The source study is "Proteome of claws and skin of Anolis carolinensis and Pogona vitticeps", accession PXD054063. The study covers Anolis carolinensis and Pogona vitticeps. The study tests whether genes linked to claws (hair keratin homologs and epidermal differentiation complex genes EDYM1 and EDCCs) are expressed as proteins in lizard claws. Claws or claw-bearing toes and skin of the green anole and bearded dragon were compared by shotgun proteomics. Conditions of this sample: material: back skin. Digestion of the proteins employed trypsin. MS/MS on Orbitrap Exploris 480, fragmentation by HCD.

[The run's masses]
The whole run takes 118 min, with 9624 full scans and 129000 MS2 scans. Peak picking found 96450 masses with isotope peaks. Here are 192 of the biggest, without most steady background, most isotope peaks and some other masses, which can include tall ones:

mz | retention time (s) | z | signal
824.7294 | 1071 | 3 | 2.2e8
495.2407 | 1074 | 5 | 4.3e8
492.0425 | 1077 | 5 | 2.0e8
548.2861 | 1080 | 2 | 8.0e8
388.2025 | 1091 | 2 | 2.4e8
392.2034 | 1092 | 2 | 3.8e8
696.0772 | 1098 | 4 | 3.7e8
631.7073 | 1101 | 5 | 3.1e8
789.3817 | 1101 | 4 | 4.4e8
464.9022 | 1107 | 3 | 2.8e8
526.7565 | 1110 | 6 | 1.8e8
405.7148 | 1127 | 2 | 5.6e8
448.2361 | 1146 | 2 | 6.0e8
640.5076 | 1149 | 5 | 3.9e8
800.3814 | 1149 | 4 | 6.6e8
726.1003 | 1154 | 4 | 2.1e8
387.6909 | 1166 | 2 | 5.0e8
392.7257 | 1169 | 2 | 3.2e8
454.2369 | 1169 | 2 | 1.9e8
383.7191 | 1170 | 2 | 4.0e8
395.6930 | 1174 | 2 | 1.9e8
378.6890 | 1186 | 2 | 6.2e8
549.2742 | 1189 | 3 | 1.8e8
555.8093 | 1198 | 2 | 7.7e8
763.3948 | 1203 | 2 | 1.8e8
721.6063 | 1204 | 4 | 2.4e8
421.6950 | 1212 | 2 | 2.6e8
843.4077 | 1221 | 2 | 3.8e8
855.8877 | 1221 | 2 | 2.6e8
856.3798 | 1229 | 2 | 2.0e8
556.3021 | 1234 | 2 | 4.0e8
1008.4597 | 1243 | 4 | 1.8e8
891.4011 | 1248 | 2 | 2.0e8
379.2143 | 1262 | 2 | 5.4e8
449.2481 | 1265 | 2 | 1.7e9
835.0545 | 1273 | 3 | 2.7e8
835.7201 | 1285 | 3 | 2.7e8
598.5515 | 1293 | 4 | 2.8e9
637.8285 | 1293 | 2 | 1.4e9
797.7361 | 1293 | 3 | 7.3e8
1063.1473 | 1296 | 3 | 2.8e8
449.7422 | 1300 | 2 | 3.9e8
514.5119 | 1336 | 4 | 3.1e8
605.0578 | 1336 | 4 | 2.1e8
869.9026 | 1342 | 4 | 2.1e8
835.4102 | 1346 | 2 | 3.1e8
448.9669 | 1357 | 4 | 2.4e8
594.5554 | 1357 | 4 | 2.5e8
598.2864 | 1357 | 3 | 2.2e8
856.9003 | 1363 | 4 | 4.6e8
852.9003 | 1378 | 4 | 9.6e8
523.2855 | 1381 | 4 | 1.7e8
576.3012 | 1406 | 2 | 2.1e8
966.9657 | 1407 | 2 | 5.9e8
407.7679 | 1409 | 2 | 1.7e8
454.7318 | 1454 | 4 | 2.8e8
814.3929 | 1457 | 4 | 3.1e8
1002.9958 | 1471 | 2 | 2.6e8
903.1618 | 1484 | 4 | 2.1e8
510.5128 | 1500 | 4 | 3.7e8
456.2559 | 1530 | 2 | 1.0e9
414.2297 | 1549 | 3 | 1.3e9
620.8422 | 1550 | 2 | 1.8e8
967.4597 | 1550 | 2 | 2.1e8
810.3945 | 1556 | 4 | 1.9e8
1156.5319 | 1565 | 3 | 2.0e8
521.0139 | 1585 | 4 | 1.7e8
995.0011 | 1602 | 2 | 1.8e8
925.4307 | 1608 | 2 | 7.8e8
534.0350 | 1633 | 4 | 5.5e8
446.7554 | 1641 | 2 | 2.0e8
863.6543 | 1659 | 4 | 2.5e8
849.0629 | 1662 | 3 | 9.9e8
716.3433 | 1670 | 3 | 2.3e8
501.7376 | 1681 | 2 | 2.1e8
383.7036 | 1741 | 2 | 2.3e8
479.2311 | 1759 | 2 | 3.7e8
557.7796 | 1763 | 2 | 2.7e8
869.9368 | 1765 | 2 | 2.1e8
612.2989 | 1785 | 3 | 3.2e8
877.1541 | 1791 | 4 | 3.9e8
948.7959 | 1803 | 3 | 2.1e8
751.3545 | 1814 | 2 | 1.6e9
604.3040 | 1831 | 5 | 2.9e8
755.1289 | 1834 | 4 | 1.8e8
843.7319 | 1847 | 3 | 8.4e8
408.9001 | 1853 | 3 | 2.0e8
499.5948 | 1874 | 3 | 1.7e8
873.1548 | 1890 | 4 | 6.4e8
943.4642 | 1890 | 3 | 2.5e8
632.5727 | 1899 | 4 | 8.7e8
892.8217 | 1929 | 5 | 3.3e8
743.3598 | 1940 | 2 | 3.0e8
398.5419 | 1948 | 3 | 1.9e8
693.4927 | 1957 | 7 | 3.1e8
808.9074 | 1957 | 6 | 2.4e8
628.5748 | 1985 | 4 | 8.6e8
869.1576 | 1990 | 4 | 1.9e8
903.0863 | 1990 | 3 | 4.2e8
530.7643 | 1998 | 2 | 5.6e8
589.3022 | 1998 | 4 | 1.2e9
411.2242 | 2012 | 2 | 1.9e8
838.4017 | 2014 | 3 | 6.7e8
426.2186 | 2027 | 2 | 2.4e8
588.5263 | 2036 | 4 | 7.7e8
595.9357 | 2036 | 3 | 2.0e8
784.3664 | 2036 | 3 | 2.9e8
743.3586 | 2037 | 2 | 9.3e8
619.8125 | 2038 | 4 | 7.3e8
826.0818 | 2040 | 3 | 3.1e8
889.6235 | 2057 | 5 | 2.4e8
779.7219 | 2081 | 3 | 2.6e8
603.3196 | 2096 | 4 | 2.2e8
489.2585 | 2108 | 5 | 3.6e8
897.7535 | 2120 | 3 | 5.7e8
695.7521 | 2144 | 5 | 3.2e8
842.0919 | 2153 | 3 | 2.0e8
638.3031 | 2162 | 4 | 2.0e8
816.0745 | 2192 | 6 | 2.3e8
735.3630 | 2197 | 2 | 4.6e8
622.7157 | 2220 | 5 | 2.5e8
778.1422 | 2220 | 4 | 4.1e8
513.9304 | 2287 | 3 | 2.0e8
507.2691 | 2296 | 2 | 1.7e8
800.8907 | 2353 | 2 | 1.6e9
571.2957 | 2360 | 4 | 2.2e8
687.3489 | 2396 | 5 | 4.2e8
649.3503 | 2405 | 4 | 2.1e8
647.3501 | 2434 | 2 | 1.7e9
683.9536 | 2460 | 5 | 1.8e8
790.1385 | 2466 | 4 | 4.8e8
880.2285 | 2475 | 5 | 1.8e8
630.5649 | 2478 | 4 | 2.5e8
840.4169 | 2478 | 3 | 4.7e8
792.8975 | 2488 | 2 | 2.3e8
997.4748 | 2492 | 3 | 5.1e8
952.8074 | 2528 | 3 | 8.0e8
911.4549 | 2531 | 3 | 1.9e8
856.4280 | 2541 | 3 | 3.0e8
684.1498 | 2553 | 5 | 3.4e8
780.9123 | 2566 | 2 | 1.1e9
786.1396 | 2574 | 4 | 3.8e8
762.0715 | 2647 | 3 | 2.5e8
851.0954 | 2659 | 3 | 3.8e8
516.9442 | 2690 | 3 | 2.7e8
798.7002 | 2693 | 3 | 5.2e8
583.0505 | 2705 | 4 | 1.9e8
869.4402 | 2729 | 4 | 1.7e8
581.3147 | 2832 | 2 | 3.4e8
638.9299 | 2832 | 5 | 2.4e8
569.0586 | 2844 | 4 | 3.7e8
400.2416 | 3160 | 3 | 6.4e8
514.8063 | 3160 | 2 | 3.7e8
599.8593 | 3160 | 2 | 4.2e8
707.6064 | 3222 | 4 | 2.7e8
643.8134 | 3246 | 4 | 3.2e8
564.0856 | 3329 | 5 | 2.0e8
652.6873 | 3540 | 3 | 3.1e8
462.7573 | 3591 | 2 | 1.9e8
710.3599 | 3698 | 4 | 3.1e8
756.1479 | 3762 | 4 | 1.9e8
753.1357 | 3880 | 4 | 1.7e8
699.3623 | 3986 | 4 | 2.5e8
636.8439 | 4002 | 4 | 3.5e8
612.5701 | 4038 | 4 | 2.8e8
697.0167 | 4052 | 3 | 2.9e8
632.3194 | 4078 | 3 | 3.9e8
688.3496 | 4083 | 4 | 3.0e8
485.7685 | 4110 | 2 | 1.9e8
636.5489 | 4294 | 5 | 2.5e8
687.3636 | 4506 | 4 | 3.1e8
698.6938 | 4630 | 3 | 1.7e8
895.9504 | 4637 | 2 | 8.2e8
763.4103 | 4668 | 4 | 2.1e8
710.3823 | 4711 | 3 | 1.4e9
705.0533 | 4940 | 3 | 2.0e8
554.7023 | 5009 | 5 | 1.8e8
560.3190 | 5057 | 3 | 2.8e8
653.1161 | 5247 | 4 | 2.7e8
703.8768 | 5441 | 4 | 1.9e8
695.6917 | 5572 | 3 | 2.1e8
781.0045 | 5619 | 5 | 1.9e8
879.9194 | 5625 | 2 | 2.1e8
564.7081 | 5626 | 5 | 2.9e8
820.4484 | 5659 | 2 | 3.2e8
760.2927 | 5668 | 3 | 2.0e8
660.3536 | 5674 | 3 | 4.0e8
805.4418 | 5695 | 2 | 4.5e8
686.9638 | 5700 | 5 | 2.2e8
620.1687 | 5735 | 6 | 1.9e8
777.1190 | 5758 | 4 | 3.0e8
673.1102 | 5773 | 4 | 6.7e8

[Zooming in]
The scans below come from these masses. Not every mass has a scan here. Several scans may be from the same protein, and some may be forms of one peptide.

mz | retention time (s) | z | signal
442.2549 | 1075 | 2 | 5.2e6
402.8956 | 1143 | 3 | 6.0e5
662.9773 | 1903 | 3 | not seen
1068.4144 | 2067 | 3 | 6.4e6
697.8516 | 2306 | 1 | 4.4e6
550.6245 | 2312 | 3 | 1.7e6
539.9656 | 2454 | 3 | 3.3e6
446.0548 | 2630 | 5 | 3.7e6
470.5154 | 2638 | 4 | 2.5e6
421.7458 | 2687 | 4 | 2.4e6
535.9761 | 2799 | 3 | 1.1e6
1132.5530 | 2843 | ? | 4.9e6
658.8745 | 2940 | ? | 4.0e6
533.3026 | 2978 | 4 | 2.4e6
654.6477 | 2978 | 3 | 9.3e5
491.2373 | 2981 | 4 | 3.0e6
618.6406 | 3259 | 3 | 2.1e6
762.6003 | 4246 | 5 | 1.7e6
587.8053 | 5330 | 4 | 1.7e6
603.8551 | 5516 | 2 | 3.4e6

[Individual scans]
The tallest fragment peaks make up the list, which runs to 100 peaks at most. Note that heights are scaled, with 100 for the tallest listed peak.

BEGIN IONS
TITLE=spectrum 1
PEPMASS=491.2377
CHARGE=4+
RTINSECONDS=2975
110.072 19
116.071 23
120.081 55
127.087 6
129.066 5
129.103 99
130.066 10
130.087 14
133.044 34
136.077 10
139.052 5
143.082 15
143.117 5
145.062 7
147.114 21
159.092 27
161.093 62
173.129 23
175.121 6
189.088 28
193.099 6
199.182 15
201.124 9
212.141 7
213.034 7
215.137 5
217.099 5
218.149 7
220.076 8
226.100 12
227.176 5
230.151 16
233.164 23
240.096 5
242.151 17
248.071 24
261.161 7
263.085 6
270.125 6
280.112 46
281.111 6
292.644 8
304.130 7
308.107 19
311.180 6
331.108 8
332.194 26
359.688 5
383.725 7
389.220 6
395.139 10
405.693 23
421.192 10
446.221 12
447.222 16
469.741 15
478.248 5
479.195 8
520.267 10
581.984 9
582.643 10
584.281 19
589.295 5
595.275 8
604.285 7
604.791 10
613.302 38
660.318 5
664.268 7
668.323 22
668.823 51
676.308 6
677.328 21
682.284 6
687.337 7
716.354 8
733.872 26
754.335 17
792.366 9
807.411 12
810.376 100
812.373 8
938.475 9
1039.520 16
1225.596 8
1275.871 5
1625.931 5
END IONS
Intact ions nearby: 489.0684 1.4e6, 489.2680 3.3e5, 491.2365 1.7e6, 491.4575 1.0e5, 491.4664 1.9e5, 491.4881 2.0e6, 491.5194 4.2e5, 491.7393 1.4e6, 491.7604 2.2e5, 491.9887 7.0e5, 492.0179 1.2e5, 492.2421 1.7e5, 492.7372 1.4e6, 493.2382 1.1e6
Sequence: TSC(cam)FLQWTKPEHDGGAK
Est. probability: 99%
Labelled peaks:
| m/z | ion |
|---|---|
| 110.072 | H immonium |
| 120.081 | F immonium |
| 129.066 | internal-GA |
| 129.103 | y1-18 |
| 130.087 | y1-17 |
| 133.044 | C(cam) immonium |
| 147.114 | y1 |
| 159.092 | W immonium |
| 161.093 | a2 |
| 189.088 | b2 |
| 201.124 | y2-17 |
| 212.141 | internal-TK-18 |
| 218.149 | y2 |
| 220.076 | internal-SC(cam)-28 |
| 230.151 | internal-TK |
| 233.164 | internal-FL-28 |
| 242.151 | internal-LQ |
| 248.071 | internal-SC(cam) |
| 261.161 | internal-FL |
| 280.112 | internal-C(cam)F-28 |
| 292.644 | y6^2 |
| 308.107 | internal-C(cam)F |
| 331.108 | b3-18 |
| 332.194 | y4 |
| 389.220 | internal-FLQ |
| 395.139 | internal-SC(cam)F |
| 405.693 | y8^2 |
| 421.192 | internal-C(cam)FL |
| 447.222 | y5 |
| 469.741 | y9^2 |
| 520.267 | y10^2 |
| 584.281 | y6 |
| 604.791 | y11-17^2 |
| 613.302 | y11^2 |
| 668.323 | y12-18^2 |
| 668.823 | y12-17^2 |
| 677.328 | y12^2 |
| 733.872 | y13^2 |
| 792.366 | y8-18 |
| 807.411 | y14^2 |
| 810.376 | y8 |
| 938.475 | y9 |
| 1039.520 | y10 |
| 1225.596 | y11 |

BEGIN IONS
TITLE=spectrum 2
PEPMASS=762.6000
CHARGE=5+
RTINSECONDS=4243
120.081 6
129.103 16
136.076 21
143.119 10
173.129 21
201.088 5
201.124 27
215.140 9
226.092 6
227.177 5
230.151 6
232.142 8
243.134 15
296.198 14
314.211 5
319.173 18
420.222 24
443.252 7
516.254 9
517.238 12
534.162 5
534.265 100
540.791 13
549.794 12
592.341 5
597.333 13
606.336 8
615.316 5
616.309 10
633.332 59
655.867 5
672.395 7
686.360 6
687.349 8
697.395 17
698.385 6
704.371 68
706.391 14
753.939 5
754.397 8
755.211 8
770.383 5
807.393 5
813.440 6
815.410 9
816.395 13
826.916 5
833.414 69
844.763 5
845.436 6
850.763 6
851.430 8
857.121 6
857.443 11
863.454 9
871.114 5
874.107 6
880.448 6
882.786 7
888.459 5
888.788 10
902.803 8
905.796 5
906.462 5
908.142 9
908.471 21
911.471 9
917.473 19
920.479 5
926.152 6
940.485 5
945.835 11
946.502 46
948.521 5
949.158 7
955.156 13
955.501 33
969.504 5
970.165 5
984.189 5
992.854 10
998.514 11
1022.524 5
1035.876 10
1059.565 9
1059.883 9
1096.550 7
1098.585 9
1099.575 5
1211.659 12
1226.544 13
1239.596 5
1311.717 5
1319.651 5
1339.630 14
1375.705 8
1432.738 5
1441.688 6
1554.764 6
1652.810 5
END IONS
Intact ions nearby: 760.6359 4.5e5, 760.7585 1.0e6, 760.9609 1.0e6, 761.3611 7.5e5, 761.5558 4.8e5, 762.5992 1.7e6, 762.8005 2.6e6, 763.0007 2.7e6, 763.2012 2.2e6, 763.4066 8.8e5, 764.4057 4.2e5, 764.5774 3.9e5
Sequence: ISIETKPNQSIVTITDSKRDDSGTYIIEAVNTSGR
Est. probability: 99%
Labelled peaks:
| m/z | ion |
|---|---|
| 136.076 | Y immonium |
| 173.129 | a2 |
| 201.088 | internal-EA |
| 201.124 | b2 |
| 215.140 | internal-TI |
| 227.177 | internal-II |
| 230.151 | internal-TK |
| 232.142 | y2 |
| 243.134 | internal-IE |
| 296.198 | b3-18 |
| 314.211 | b3 |
| 319.173 | y3 |
| 420.222 | y4 |
| 443.252 | b4 |
| 516.254 | y5-18 |
| 517.238 | y5-17 |
| 534.265 | y5 |
| 540.791 | b10-18^2 |
| 549.794 | b10^2 |
| 597.333 | b11-18^2 |
| 606.336 | b11^2 |
| 615.316 | y6-18 |
| 616.309 | y6-17 |
| 633.332 | y6 |
| 655.867 | b12^2 |
| 672.395 | b6 |
| 686.360 | y7-18 |
| 687.349 | y7-17 |
| 697.395 | b13-18^2 |
| 704.371 | y7 |
| 706.391 | b13^2 |
| 753.939 | b14-18^2 |
| 815.410 | y8-18 |
| 816.395 | y8-17 |
| 833.414 | y8 |
| 917.473 | b25^3 |
| 946.502 | y9 |
| 955.156 | b26^3 |
| 992.854 | b27^3 |
| 1035.876 | b28^3 |
| 1098.585 | b10 |
| 1211.659 | b11 |
| 1375.705 | b25^2 |

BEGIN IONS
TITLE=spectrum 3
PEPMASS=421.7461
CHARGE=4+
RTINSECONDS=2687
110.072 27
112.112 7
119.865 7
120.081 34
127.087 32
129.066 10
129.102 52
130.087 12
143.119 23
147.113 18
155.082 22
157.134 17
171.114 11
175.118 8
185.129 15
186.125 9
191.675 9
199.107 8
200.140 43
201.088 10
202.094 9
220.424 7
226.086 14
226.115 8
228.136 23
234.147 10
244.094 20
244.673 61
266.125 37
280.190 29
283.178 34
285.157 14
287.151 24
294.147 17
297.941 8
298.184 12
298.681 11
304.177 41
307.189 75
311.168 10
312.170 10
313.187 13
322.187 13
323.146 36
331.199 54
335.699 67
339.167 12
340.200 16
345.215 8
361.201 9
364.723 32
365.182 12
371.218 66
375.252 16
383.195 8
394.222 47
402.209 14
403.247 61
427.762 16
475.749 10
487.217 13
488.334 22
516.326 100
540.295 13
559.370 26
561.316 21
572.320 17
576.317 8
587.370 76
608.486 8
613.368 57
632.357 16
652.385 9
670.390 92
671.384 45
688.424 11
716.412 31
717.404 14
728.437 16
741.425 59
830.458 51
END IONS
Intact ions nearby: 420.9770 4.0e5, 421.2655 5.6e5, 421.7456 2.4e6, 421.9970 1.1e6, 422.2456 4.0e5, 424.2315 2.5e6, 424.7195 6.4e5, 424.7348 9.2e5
Sequence: FRVLAENLAGPGKPSK
Est. probability: 99%
Labelled peaks:
| m/z | ion |
|---|---|
| 120.081 | F immonium |
| 127.087 | internal-GP-28 |
| 129.066 | internal-AG |
| 129.102 | y1-18 |
| 130.087 | y1-17 |
| 147.113 | y1 |
| 155.082 | internal-GP |
| 157.134 | internal-LA-28 |
| 185.129 | internal-LA |
| 186.125 | internal-GK |
| 200.140 | internal-NL-28 |
| 201.088 | internal-AE |
| 228.136 | internal-NL |
| 234.147 | y2 |
| 244.094 | internal-EN |
| 283.178 | internal-PGK |
| 287.151 | b2-17 |
| 298.184 | y6-18^2 |
| 304.177 | b2 |
| 307.189 | y6^2 |
| 313.187 | y3-18 |
| 331.199 | y3 |
| 335.699 | y7^2 |
| 340.200 | internal-GPGK |
| 371.218 | y8^2 |
| 375.252 | a3 |
| 403.247 | b3 |
| 427.762 | y9^2 |
| 488.334 | a4 |
| 516.326 | b4 |
| 540.295 | y11-18^2 |
| 559.370 | a5 |
| 576.317 | b11-17^2 |
| 587.370 | b5 |
| 613.368 | y6 |
| 632.357 | y13-18^2 |
| 652.385 | y7-18 |
| 670.390 | y7 |
| 716.412 | b6 |
| 717.404 | b14-17^2 |
| 741.425 | y8 |
| 830.458 | b7 |

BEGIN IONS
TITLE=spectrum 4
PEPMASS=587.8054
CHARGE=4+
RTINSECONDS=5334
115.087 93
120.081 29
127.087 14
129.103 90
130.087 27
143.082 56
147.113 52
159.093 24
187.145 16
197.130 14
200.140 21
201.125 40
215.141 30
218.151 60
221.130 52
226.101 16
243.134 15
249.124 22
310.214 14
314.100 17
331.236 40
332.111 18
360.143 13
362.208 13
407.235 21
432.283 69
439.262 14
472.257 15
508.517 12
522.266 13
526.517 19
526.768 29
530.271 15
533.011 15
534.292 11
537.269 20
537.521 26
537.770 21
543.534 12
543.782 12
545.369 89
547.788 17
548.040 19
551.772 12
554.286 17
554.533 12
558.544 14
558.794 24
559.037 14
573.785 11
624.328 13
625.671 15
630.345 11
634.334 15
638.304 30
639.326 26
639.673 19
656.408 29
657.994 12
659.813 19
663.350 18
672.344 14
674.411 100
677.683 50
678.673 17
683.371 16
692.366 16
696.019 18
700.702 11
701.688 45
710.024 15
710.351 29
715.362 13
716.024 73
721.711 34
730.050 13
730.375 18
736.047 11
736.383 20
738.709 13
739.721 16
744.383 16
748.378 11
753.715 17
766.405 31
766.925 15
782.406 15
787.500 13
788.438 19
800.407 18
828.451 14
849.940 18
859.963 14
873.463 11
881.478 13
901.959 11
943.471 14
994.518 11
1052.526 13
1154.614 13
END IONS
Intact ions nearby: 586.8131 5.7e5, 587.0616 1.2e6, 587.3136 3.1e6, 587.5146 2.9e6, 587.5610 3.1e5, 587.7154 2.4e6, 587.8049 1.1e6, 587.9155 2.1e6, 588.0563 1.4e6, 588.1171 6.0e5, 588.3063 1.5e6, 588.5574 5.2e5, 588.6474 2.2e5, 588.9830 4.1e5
Sequence: AADSEIWHK(carb)LSSTIKETNFK
Est. probability: 25%
Labelled peaks:
| m/z | ion |
|---|---|
| 115.087 | a2 |
| 120.081 | F immonium |
| 129.103 | y1-18 |
| 130.087 | y1-17 |
| 143.082 | b2 |
| 147.113 | y1 |
| 159.093 | W immonium |
| 534.292 | y9^2 |
| 625.671 | y15^3 |
| 638.304 | y5 |
| 736.047 | y18^3 |
| 736.383 | y18^3 isotope |
| 766.405 | y6 |
| 788.438 | y13^2 |
| 881.478 | y14^2 |
| 1154.614 | y10 |

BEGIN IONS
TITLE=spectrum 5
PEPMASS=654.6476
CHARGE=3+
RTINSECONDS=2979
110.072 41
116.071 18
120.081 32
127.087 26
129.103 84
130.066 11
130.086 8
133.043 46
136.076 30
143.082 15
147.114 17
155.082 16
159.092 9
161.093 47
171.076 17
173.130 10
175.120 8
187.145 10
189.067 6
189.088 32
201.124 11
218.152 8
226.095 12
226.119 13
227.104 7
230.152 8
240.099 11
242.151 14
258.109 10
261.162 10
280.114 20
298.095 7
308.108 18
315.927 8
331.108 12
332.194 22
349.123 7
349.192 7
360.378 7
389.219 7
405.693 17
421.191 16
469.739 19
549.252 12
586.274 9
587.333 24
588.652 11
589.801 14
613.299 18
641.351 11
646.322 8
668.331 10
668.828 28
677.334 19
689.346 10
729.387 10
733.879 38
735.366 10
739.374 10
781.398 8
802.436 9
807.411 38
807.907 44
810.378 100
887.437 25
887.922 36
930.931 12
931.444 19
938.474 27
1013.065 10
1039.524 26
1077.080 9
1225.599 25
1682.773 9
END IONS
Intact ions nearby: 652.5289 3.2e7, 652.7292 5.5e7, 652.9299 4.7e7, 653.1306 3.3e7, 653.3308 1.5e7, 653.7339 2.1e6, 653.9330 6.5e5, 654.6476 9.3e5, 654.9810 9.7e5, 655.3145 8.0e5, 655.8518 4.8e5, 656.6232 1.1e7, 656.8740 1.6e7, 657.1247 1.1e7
The same neutral mass as scan 1, at another charge and at about the same time. Shared peaks include that scan's y9, y9^2, y10, y11, y11^2, y12^2, y13^2 and y14^2.
Sequence: TSC(cam)FLQWTKPEHDGGAK
Est. probability: 99%
Labelled peaks:
| m/z | ion |
|---|---|
| 110.072 | H immonium |
| 120.081 | F immonium |
| 129.103 | y1-18 |
| 130.086 | y1-17 |
| 133.043 | C(cam) immonium |
| 147.114 | y1 |
| 159.092 | W immonium |
| 161.093 | a2 |
| 171.076 | b2-18 |
| 189.088 | b2 |
| 201.124 | y2-17 |
| 218.152 | y2 |
| 227.104 | internal-PE |
| 230.152 | internal-TK |
| 242.151 | internal-LQ |
| 261.162 | internal-FL |
| 280.114 | internal-C(cam)F-28 |
| 308.108 | internal-C(cam)F |
| 331.108 | b3-18 |
| 332.194 | y4 |
| 349.123 | b3 |
| 389.219 | internal-FLQ |
| 405.693 | y8^2 |
| 421.191 | internal-C(cam)FL |
| 469.739 | y9^2 |
| 549.252 | internal-C(cam)FLQ |
| 613.299 | y11^2 |
| 668.331 | y12-18^2 |
| 668.828 | y12-17^2 |
| 677.334 | y12^2 |
| 733.879 | y13^2 |
| 807.411 | y14^2 |
| 807.907 | y14^2 isotope |
| 810.378 | y8 |
| 887.437 | y15^2 |
| 930.931 | y16^2 |
| 938.474 | y9 |
| 1039.524 | y10 |
| 1225.599 | y11 |

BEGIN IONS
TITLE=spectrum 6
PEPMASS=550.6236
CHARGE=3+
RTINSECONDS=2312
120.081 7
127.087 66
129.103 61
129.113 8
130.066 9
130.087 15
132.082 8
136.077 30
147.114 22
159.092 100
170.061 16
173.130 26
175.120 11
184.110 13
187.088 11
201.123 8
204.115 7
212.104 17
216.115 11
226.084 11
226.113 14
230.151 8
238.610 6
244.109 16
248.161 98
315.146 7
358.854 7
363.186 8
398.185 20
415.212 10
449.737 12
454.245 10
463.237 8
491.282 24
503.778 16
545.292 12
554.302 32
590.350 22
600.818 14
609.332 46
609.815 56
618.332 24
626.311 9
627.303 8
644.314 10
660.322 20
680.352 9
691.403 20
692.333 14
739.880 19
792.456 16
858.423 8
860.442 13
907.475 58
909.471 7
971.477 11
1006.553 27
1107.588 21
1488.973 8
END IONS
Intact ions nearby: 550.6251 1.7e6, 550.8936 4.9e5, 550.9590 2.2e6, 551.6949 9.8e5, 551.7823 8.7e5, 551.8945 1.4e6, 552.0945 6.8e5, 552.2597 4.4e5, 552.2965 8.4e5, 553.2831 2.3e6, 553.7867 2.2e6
Sequence: (carb)-KGWQTVDTTVKDTK
Est. probability: 70%
Alternative assignments: K(carb)GWQTVDTTVKDTK - 15%
Too few site-determining ions to place the modification firmly.
Labelled peaks (top candidate):
| m/z | ion |
|---|---|
| 129.103 | y1-18 |
| 130.087 | y1-17 |
| 147.114 | y1 |
| 159.092 | W immonium |
| 173.130 | internal-TV-28 |
| 201.123 | internal-TV |
| 212.104 | b2-17 |
| 216.115 | internal-GW-28 |
| 230.151 | y2-18 |
| 244.109 | internal-GW |
| 248.161 | y2 |
| 315.146 | internal-WQ |
| 363.186 | y3 |
| 398.185 | b3-17 |
| 415.212 | b3 |
| 454.245 | y8^2 |
| 491.282 | y4 |
| 503.778 | y9^2 |
| 545.292 | y10-18^2 |
| 554.302 | y10^2 |
| 590.350 | y5 |
| 609.332 | y11-18^2 |
| 609.815 | y11-17^2 |
| 618.332 | y11^2 |
| 626.311 | b5-18 |
| 627.303 | b5-17 |
| 644.314 | b5 |
| 691.403 | y6 |
| 739.880 | y13^2 |
| 792.456 | y7 |
| 858.423 | b7 |
| 907.475 | y8 |
| 1006.553 | y9 |
| 1107.588 | y10 |

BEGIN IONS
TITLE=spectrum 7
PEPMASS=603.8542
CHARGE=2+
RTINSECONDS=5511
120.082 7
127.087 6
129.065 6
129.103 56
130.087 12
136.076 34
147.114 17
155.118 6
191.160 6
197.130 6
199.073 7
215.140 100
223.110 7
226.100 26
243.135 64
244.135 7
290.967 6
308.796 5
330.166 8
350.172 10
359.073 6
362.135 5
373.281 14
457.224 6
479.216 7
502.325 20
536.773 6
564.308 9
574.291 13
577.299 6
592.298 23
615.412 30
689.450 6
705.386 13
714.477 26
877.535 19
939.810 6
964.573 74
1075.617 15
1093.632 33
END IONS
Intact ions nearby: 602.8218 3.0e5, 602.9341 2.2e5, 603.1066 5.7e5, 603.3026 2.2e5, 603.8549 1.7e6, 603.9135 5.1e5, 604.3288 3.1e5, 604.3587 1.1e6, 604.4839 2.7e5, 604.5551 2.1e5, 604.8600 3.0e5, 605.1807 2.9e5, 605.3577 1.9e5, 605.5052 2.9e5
Sequence: IESYVIELLK
Est. probability: 99%
Labelled peaks:
| m/z | ion |
|---|---|
| 129.103 | y1-18 |
| 130.087 | y1-17 |
| 136.076 | Y immonium |
| 147.114 | y1 |
| 215.140 | a2 |
| 243.135 | b2 |
| 330.166 | b3 |
| 350.172 | internal-SYV |
| 373.281 | y3 |
| 479.216 | internal-ESYV |
| 502.325 | y4 |
| 564.308 | a5 |
| 574.291 | b5-18 |
| 592.298 | b5 |
| 615.412 | y5 |
| 705.386 | b6 |
| 714.477 | y6 |
| 877.535 | y7 |
| 964.573 | y8 |
| 1075.617 | y9-18 |
| 1093.632 | y9 |

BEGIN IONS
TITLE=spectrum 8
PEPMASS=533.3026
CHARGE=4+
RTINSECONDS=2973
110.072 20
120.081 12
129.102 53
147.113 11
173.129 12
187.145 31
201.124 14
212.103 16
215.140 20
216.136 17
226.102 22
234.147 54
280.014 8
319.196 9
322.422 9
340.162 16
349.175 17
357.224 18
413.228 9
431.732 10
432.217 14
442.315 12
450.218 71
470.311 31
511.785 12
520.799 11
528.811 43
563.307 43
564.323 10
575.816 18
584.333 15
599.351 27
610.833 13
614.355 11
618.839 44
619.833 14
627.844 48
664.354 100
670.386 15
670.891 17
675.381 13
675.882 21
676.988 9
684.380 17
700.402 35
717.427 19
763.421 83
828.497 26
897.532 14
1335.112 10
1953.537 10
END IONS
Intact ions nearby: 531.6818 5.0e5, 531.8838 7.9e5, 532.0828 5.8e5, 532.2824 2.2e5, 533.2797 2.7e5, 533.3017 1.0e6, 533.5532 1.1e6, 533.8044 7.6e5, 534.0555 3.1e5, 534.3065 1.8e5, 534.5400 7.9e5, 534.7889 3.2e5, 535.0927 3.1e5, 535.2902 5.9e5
Sequence: RISIETKPNQSIVTITDSK
Est. probability: 99%
Labelled peaks:
| m/z | ion |
|---|---|
| 129.102 | y1-18 |
| 147.113 | y1 |
| 173.129 | internal-IS-28 |
| 187.145 | internal-TI-28 |
| 201.124 | internal-IS |
| 212.103 | internal-PN |
| 215.140 | internal-TI |
| 216.136 | y2-18 |
| 234.147 | y2 |
| 340.162 | internal-PNQ |
| 349.175 | y3 |
| 357.224 | b3 |
| 432.217 | y4-18 |
| 442.315 | a4 |
| 450.218 | y4 |
| 470.311 | b4 |
| 511.785 | b9-17^2 |
| 563.307 | y5 |
| 575.816 | b10-17^2 |
| 584.333 | b10^2 |
| 599.351 | b5 |
| 618.839 | b11-18^2 |
| 627.844 | b11^2 |
| 664.354 | y6 |
| 675.381 | b12-18^2 |
| 675.882 | b12-17^2 |
| 684.380 | b12^2 |
| 700.402 | b6 |
| 763.421 | y7 |
| 828.497 | b7 |

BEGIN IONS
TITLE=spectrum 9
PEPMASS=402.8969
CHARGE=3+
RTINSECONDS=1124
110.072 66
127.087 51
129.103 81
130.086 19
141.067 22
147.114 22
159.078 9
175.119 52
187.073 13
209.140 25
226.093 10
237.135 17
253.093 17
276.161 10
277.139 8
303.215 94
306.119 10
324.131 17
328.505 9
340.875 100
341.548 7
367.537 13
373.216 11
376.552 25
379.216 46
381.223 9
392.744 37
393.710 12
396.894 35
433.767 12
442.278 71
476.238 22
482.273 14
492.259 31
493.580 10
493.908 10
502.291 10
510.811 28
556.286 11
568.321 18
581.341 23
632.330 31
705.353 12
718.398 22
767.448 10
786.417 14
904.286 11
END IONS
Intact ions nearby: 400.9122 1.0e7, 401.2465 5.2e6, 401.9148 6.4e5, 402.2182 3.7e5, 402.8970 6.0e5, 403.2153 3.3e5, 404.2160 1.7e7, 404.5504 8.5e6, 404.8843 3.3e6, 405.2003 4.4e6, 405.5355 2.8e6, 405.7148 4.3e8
Sequence: ADHVLRPDKR
Est. probability: 95%
Labelled peaks:
| m/z | ion |
|---|---|
| 110.072 | H immonium |
| 159.078 | a2 |
| 175.119 | y1 |
| 187.073 | b2 |
| 303.215 | y2 |
| 306.119 | b3-18 |
| 324.131 | b3 |
| 340.875 | y8^3 |
| 379.216 | y9^3 |
| 392.744 | y6^2 |
| 396.894 | p-18^3 |
| 433.767 | y7-17^2 |
| 442.278 | y7^2 |
| 482.273 | internal-LRPD |
| 502.291 | y8-17^2 |
| 510.811 | y8^2 |
| 568.321 | y9^2 |
| 767.448 | y6-17 |

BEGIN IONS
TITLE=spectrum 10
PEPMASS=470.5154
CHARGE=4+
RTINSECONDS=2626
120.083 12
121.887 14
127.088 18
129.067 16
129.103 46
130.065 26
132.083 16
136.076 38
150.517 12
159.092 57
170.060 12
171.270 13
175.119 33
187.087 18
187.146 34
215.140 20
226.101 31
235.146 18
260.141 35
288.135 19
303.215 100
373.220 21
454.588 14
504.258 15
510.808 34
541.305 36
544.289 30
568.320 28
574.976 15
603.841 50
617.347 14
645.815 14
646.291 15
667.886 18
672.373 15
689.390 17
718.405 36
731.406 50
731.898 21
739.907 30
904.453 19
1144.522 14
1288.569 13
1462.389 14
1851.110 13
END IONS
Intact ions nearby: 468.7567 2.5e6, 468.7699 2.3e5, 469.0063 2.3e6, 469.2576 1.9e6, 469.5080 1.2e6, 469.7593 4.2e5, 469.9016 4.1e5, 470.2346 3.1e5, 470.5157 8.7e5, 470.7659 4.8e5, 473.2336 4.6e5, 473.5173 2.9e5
Relative to scan 9, the neutral mass is about 672.36 Da heavier. Recurring here: scan 9's y1, y2, y8^2 and y9^2.
Sequence: ITWTK(carb)ADHVLRPDKR
Est. probability: 85%
Labelled peaks:
| m/z | ion |
|---|---|
| 159.092 | W immonium |
| 175.119 | y1 |
| 187.146 | a2 |
| 215.140 | b2 |
| 260.141 | internal-TW-28 |
| 288.135 | internal-TW |
| 303.215 | y2 |
| 373.220 | a3 |
| 510.808 | y8^2 |
| 568.320 | y9^2 |
| 603.841 | y10^2 |
| 689.390 | y11^2 |
| 731.406 | b12^2 |
| 739.907 | y12^2 |

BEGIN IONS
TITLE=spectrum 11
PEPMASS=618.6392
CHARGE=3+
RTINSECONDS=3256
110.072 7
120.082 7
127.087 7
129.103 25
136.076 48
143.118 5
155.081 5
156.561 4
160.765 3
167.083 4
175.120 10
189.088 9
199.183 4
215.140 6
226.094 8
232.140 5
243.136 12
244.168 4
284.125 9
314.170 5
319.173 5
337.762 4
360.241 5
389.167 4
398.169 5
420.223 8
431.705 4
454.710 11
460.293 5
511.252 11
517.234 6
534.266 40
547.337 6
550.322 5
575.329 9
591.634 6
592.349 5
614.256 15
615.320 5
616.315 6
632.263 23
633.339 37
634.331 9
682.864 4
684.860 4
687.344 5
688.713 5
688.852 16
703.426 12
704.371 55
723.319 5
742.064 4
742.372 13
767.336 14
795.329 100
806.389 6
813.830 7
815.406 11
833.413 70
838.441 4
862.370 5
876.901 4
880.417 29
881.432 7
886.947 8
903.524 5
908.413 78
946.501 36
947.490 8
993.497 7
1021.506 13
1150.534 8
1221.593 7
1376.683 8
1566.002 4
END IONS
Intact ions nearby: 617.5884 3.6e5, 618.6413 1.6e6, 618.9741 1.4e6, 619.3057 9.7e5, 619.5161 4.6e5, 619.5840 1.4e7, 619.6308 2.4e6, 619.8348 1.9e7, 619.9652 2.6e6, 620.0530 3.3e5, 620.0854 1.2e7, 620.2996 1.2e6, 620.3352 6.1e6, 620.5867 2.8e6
Relative to scan 2, this peptide measures about 1955.07 Da lighter. The peaks in common include scan 2's y2, y3, y4, y5, y6, y7, y8 and y9. Moved by the same mass, divided by the ion's charge: that scan's b25^2 to 398.169 (b7^2 here).
Sequence: RDDSGTYIIEAVNTSGR
Est. probability: 99%
Labelled peaks:
| m/z | ion |
|---|---|
| 136.076 | Y immonium |
| 175.120 | y1 |
| 189.088 | internal-TS |
| 215.140 | internal-IE-28 |
| 232.140 | y2 |
| 243.136 | internal-IE |
| 314.170 | internal-IEA |
| 319.173 | y3 |
| 389.167 | b7-18^2 |
| 398.169 | b7^2 |
| 420.223 | y4 |
| 454.710 | b8^2 |
| 511.252 | b9^2 |
| 517.234 | y5-17 |
| 534.266 | y5 |
| 614.256 | b6-18 |
| 615.320 | y6-18 |
| 616.315 | y6-17 |
| 632.263 | b6 |
| 633.339 | y6 |
| 687.344 | y7-17 |
| 704.371 | y7 |
| 767.336 | a7 |
| 795.329 | b7 |
| 815.406 | y8-18 |
| 833.413 | y8 |
| 880.417 | a8 |
| 908.413 | b8 |
| 946.501 | y9 |
| 993.497 | a9 |
| 1021.506 | b9 |
| 1150.534 | b10 |
| 1221.593 | b11 |
Likely co-fragmented peptide: RYAALKPGELPSC(cam)ESLKDTIAR (4+, m/z 619.58): y4 460.293, b5 575.329, b6 703.426, y8 903.524, y12 1376.683

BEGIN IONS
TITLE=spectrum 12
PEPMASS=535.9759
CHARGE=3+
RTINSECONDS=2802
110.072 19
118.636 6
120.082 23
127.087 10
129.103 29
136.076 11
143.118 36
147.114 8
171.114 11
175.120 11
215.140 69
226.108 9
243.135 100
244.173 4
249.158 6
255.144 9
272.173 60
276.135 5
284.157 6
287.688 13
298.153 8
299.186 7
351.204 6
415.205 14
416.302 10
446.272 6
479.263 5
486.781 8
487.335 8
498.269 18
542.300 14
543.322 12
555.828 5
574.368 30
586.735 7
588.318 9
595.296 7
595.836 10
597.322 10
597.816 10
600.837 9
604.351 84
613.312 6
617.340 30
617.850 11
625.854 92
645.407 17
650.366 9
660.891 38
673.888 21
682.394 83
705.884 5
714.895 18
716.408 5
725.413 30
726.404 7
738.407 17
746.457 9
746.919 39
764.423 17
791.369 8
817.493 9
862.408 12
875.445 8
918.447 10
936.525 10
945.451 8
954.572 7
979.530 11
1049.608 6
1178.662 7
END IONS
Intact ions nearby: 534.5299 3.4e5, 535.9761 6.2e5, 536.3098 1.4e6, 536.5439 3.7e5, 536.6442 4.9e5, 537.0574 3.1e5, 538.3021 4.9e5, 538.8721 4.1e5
Sequence: IELPARVTGK(carb)PEPR
Est. probability: 65%
Labelled peaks:
| m/z | ion |
|---|---|
| 175.120 | y1 |
| 215.140 | a2 |
| 243.135 | b2 |
| 255.144 | y2-17 |
| 272.173 | y2 |
| 498.269 | y4 |
| 617.340 | y11-17^2 |
| 625.854 | y11^2 |
| 673.888 | y12-17^2 |
| 682.394 | y12^2 |
| 716.408 | b13^2 |
| 738.407 | y13-17^2 |
| 746.919 | y13^2 |

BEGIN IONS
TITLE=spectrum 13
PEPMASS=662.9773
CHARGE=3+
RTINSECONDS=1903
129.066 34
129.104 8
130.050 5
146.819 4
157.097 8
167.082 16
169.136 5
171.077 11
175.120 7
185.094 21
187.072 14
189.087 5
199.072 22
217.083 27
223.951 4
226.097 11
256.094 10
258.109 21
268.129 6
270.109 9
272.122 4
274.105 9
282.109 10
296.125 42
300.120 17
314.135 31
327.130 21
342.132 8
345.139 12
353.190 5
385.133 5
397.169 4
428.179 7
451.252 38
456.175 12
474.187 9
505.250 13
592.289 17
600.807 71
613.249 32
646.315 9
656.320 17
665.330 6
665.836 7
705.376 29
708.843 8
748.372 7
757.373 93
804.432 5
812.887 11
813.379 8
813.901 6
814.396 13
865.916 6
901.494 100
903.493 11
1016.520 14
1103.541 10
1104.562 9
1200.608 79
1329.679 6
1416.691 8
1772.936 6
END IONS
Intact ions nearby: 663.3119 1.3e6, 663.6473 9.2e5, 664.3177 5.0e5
Sequence: AGESEPSEPSDPVLC(cam)KER
Est. probability: 99%
Labelled peaks:
| m/z | ion |
|---|---|
| 129.066 | b2 |
| 157.097 | internal-PS-28 |
| 167.082 | internal-PS-18 |
| 175.120 | y1 |
| 185.094 | internal-PS |
| 187.072 | internal-GE |
| 189.087 | internal-ES-28 |
| 199.072 | internal-ES-18 |
| 217.083 | internal-ES |
| 256.094 | internal-GES-18 |
| 258.109 | b3 |
| 274.105 | internal-GES |
| 282.109 | internal-PSD-18 |
| 296.125 | internal-SEP-18 |
| 300.120 | internal-PSD |
| 314.135 | internal-SEP |
| 327.130 | b4-18 |
| 345.139 | b4 |
| 353.190 | y5^2 |
| 451.252 | y7^2 |
| 456.175 | b5-18 |
| 474.187 | b5 |
| 592.289 | y4 |
| 600.807 | y10^2 |
| 613.249 | internal-PSEPSD |
| 656.320 | y11-18^2 |
| 665.330 | y11^2 |
| 665.836 | y11^2 isotope |
| 705.376 | y5 |
| 708.843 | y12^2 |
| 748.372 | y13-18^2 |
| 757.373 | y13^2 |
| 812.887 | y14-18^2 |
| 813.379 | y14-17^2 |
| 901.494 | y7 |
| 1016.520 | y8 |
| 1200.608 | y10 |
| 1416.691 | y12 |

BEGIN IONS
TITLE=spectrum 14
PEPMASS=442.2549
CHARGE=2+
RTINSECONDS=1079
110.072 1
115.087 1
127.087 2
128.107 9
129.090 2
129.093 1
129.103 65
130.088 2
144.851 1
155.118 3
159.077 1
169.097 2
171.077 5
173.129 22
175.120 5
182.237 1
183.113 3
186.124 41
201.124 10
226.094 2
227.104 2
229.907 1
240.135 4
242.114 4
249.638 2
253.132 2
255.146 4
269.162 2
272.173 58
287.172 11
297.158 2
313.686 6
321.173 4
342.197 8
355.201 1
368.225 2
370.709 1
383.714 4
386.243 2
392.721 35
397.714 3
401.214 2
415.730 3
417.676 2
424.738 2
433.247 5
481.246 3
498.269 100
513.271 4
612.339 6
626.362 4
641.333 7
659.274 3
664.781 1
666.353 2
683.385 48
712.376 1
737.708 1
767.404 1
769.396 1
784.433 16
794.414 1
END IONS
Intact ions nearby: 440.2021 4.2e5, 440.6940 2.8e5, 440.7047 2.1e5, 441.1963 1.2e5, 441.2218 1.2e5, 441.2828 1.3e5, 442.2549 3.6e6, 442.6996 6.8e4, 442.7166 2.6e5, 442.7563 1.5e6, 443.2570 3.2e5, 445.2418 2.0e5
Sequence: VTGKPEPR
Est. probability: 99%
Labelled peaks:
| m/z | ion |
|---|---|
| 159.077 | internal-TG |
| 173.129 | a2 |
| 175.120 | y1 |
| 183.113 | b2-18 |
| 186.124 | internal-GK |
| 201.124 | b2 |
| 227.104 | internal-PE |
| 240.135 | b3-18 |
| 249.638 | y4^2 |
| 255.146 | y2-17 |
| 269.162 | internal-TGK-18 |
| 272.173 | y2 |
| 287.172 | internal-TGK |
| 313.686 | y5^2 |
| 342.197 | y6^2 |
| 355.201 | b7^2 |
| 383.714 | y7-18^2 |
| 386.243 | b4 |
| 392.721 | y7^2 |
| 401.214 | y3 |
| 433.247 | p-18^2 |
| 481.246 | y4-17 |
| 498.269 | y4 |
| 612.339 | b6 |
| 626.362 | y5 |
| 666.353 | y6-17 |
| 683.385 | y6 |
| 767.404 | y7-17 |
| 784.433 | y7 |

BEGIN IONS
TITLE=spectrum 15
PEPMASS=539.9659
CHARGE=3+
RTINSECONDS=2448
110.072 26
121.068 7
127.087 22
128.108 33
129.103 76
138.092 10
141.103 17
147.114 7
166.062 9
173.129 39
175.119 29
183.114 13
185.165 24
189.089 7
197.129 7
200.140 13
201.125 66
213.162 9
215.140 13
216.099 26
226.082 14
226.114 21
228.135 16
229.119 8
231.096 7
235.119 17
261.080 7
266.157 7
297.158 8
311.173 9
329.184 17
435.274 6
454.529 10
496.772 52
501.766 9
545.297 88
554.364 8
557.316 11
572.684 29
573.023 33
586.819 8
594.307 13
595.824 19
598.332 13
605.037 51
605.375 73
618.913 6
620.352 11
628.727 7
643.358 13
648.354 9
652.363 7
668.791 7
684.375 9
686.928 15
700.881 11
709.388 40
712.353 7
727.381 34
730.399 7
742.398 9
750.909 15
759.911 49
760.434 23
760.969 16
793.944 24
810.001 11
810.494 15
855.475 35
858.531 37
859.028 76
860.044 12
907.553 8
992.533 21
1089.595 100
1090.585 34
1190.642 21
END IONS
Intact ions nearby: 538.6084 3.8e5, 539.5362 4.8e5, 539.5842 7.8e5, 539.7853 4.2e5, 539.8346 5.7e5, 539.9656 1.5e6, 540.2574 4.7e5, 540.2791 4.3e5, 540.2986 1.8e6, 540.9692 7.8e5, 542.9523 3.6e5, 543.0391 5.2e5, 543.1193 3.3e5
Sequence: VTNLTPHKEYIFR
Est. probability: 99%
Labelled peaks:
| m/z | ion |
|---|---|
| 110.072 | H immonium |
| 173.129 | a2 |
| 175.119 | y1 |
| 183.114 | b2-18 |
| 197.129 | internal-LT-18 |
| 200.140 | internal-NL-28 |
| 201.125 | b2 |
| 215.140 | internal-LT |
| 216.099 | internal-TN |
| 228.135 | internal-NL |
| 235.119 | internal-PH |
| 297.158 | b3-18 |
| 311.173 | internal-TNL-18 |
| 329.184 | internal-TNL |
| 435.274 | y3 |
| 496.772 | y7^2 |
| 545.297 | y8^2 |
| 586.819 | y9-18^2 |
| 595.824 | y9^2 |
| 598.332 | y4 |
| 643.358 | y10-18^2 |
| 652.363 | y10^2 |
| 700.881 | y11-17^2 |
| 709.388 | y11^2 |
| 727.381 | y5 |
| 750.909 | y12-18^2 |
| 759.911 | y12^2 |
| 855.475 | y6 |
| 992.533 | y7 |
| 1089.595 | y8 |
| 1190.642 | y9 |

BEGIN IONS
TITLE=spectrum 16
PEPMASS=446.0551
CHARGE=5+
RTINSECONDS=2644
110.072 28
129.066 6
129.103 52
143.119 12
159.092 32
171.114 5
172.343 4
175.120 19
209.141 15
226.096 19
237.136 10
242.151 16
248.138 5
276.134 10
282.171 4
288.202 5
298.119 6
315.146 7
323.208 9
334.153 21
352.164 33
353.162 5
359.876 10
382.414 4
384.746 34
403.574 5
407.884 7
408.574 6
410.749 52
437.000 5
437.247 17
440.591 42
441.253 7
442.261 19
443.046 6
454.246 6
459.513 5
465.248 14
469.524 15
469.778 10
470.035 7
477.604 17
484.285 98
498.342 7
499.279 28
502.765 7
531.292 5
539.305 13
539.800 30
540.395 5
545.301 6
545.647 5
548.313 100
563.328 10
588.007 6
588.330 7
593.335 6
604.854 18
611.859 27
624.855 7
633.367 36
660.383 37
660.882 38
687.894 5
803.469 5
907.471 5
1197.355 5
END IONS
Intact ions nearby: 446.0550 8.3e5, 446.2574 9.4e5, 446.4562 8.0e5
Sequence: HVDLKWQPPKNDGGRPILR
Est. probability: 99%
Labelled peaks:
| m/z | ion |
|---|---|
| 110.072 | H immonium |
| 159.092 | W immonium |
| 175.120 | y1 |
| 209.141 | a2 |
| 237.136 | b2 |
| 288.202 | y2 |
| 323.208 | internal-PPK |
| 334.153 | b3-18 |
| 352.164 | b3 |
| 384.746 | y7^2 |
| 440.591 | y12^3 |
| 442.261 | y8^2 |
| 454.246 | b7^2 |
| 465.248 | b4 |
| 498.342 | y4 |
| 499.279 | y9^2 |
| 502.765 | b8^2 |
| 545.301 | y14^3 |
| 563.328 | y10^2 |
| 588.007 | y15^3 |
| 593.335 | b5 |
| 611.859 | y11^2 |
| 660.383 | y12^2 |
| 660.882 | y12^2 isotope |
| 907.471 | b7 |

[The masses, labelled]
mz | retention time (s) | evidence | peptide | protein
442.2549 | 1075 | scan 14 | VTGKPEPR | TTN
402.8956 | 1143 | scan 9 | ADHVLRPDKR | TTN
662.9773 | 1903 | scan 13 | AGESEPSEPSDPVLC(cam)KER | TTN
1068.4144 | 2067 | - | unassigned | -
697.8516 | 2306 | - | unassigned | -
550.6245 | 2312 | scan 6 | (carb)-KGWQTVDTTVKDTK (site uncertain) | TTN
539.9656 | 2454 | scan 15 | VTNLTPHKEYIFR | TTN
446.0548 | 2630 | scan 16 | HVDLKWQPPKNDGGRPILR | TTN
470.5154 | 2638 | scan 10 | ITWTK(carb)ADHVLRPDKR | TTN
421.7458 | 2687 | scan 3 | FRVLAENLAGPGKPSK | TTN
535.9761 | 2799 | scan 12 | IELPARVTGK(carb)PEPR (uncertain) | TTN, if the peptide is right
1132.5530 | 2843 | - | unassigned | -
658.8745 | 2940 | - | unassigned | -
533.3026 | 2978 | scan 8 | RISIETKPNQSIVTITDSK | TTN
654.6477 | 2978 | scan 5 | TSC(cam)FLQWTKPEHDGGAK | TTN
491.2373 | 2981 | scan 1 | TSC(cam)FLQWTKPEHDGGAK | TTN
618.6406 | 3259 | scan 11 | RDDSGTYIIEAVNTSGR | TTN
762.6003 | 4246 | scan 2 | ISIETKPNQSIVTITDSKRDDSGTYIIEAVNTSGR | TTN
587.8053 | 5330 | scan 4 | AADSEIWHK(carb)LSSTIKETNFK (only a guess) | TTN, if the peptide is right
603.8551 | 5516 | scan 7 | IESYVIELLK | TTN

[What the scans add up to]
- Scans 1, 2, 3, 5, 6, 7, 8, 9, 10, 11, 13, 14, 15 and 16: 13 peptides of Titin (TTN, A0ABM5EUM0). These scans cover residues 15786-15843, 15916-15928, 16027-16042, 16070-16096, 16135-16152, 16200-16213 and 16271-16289 of its 35318 residues. Scans 4 and 12 may belong here too.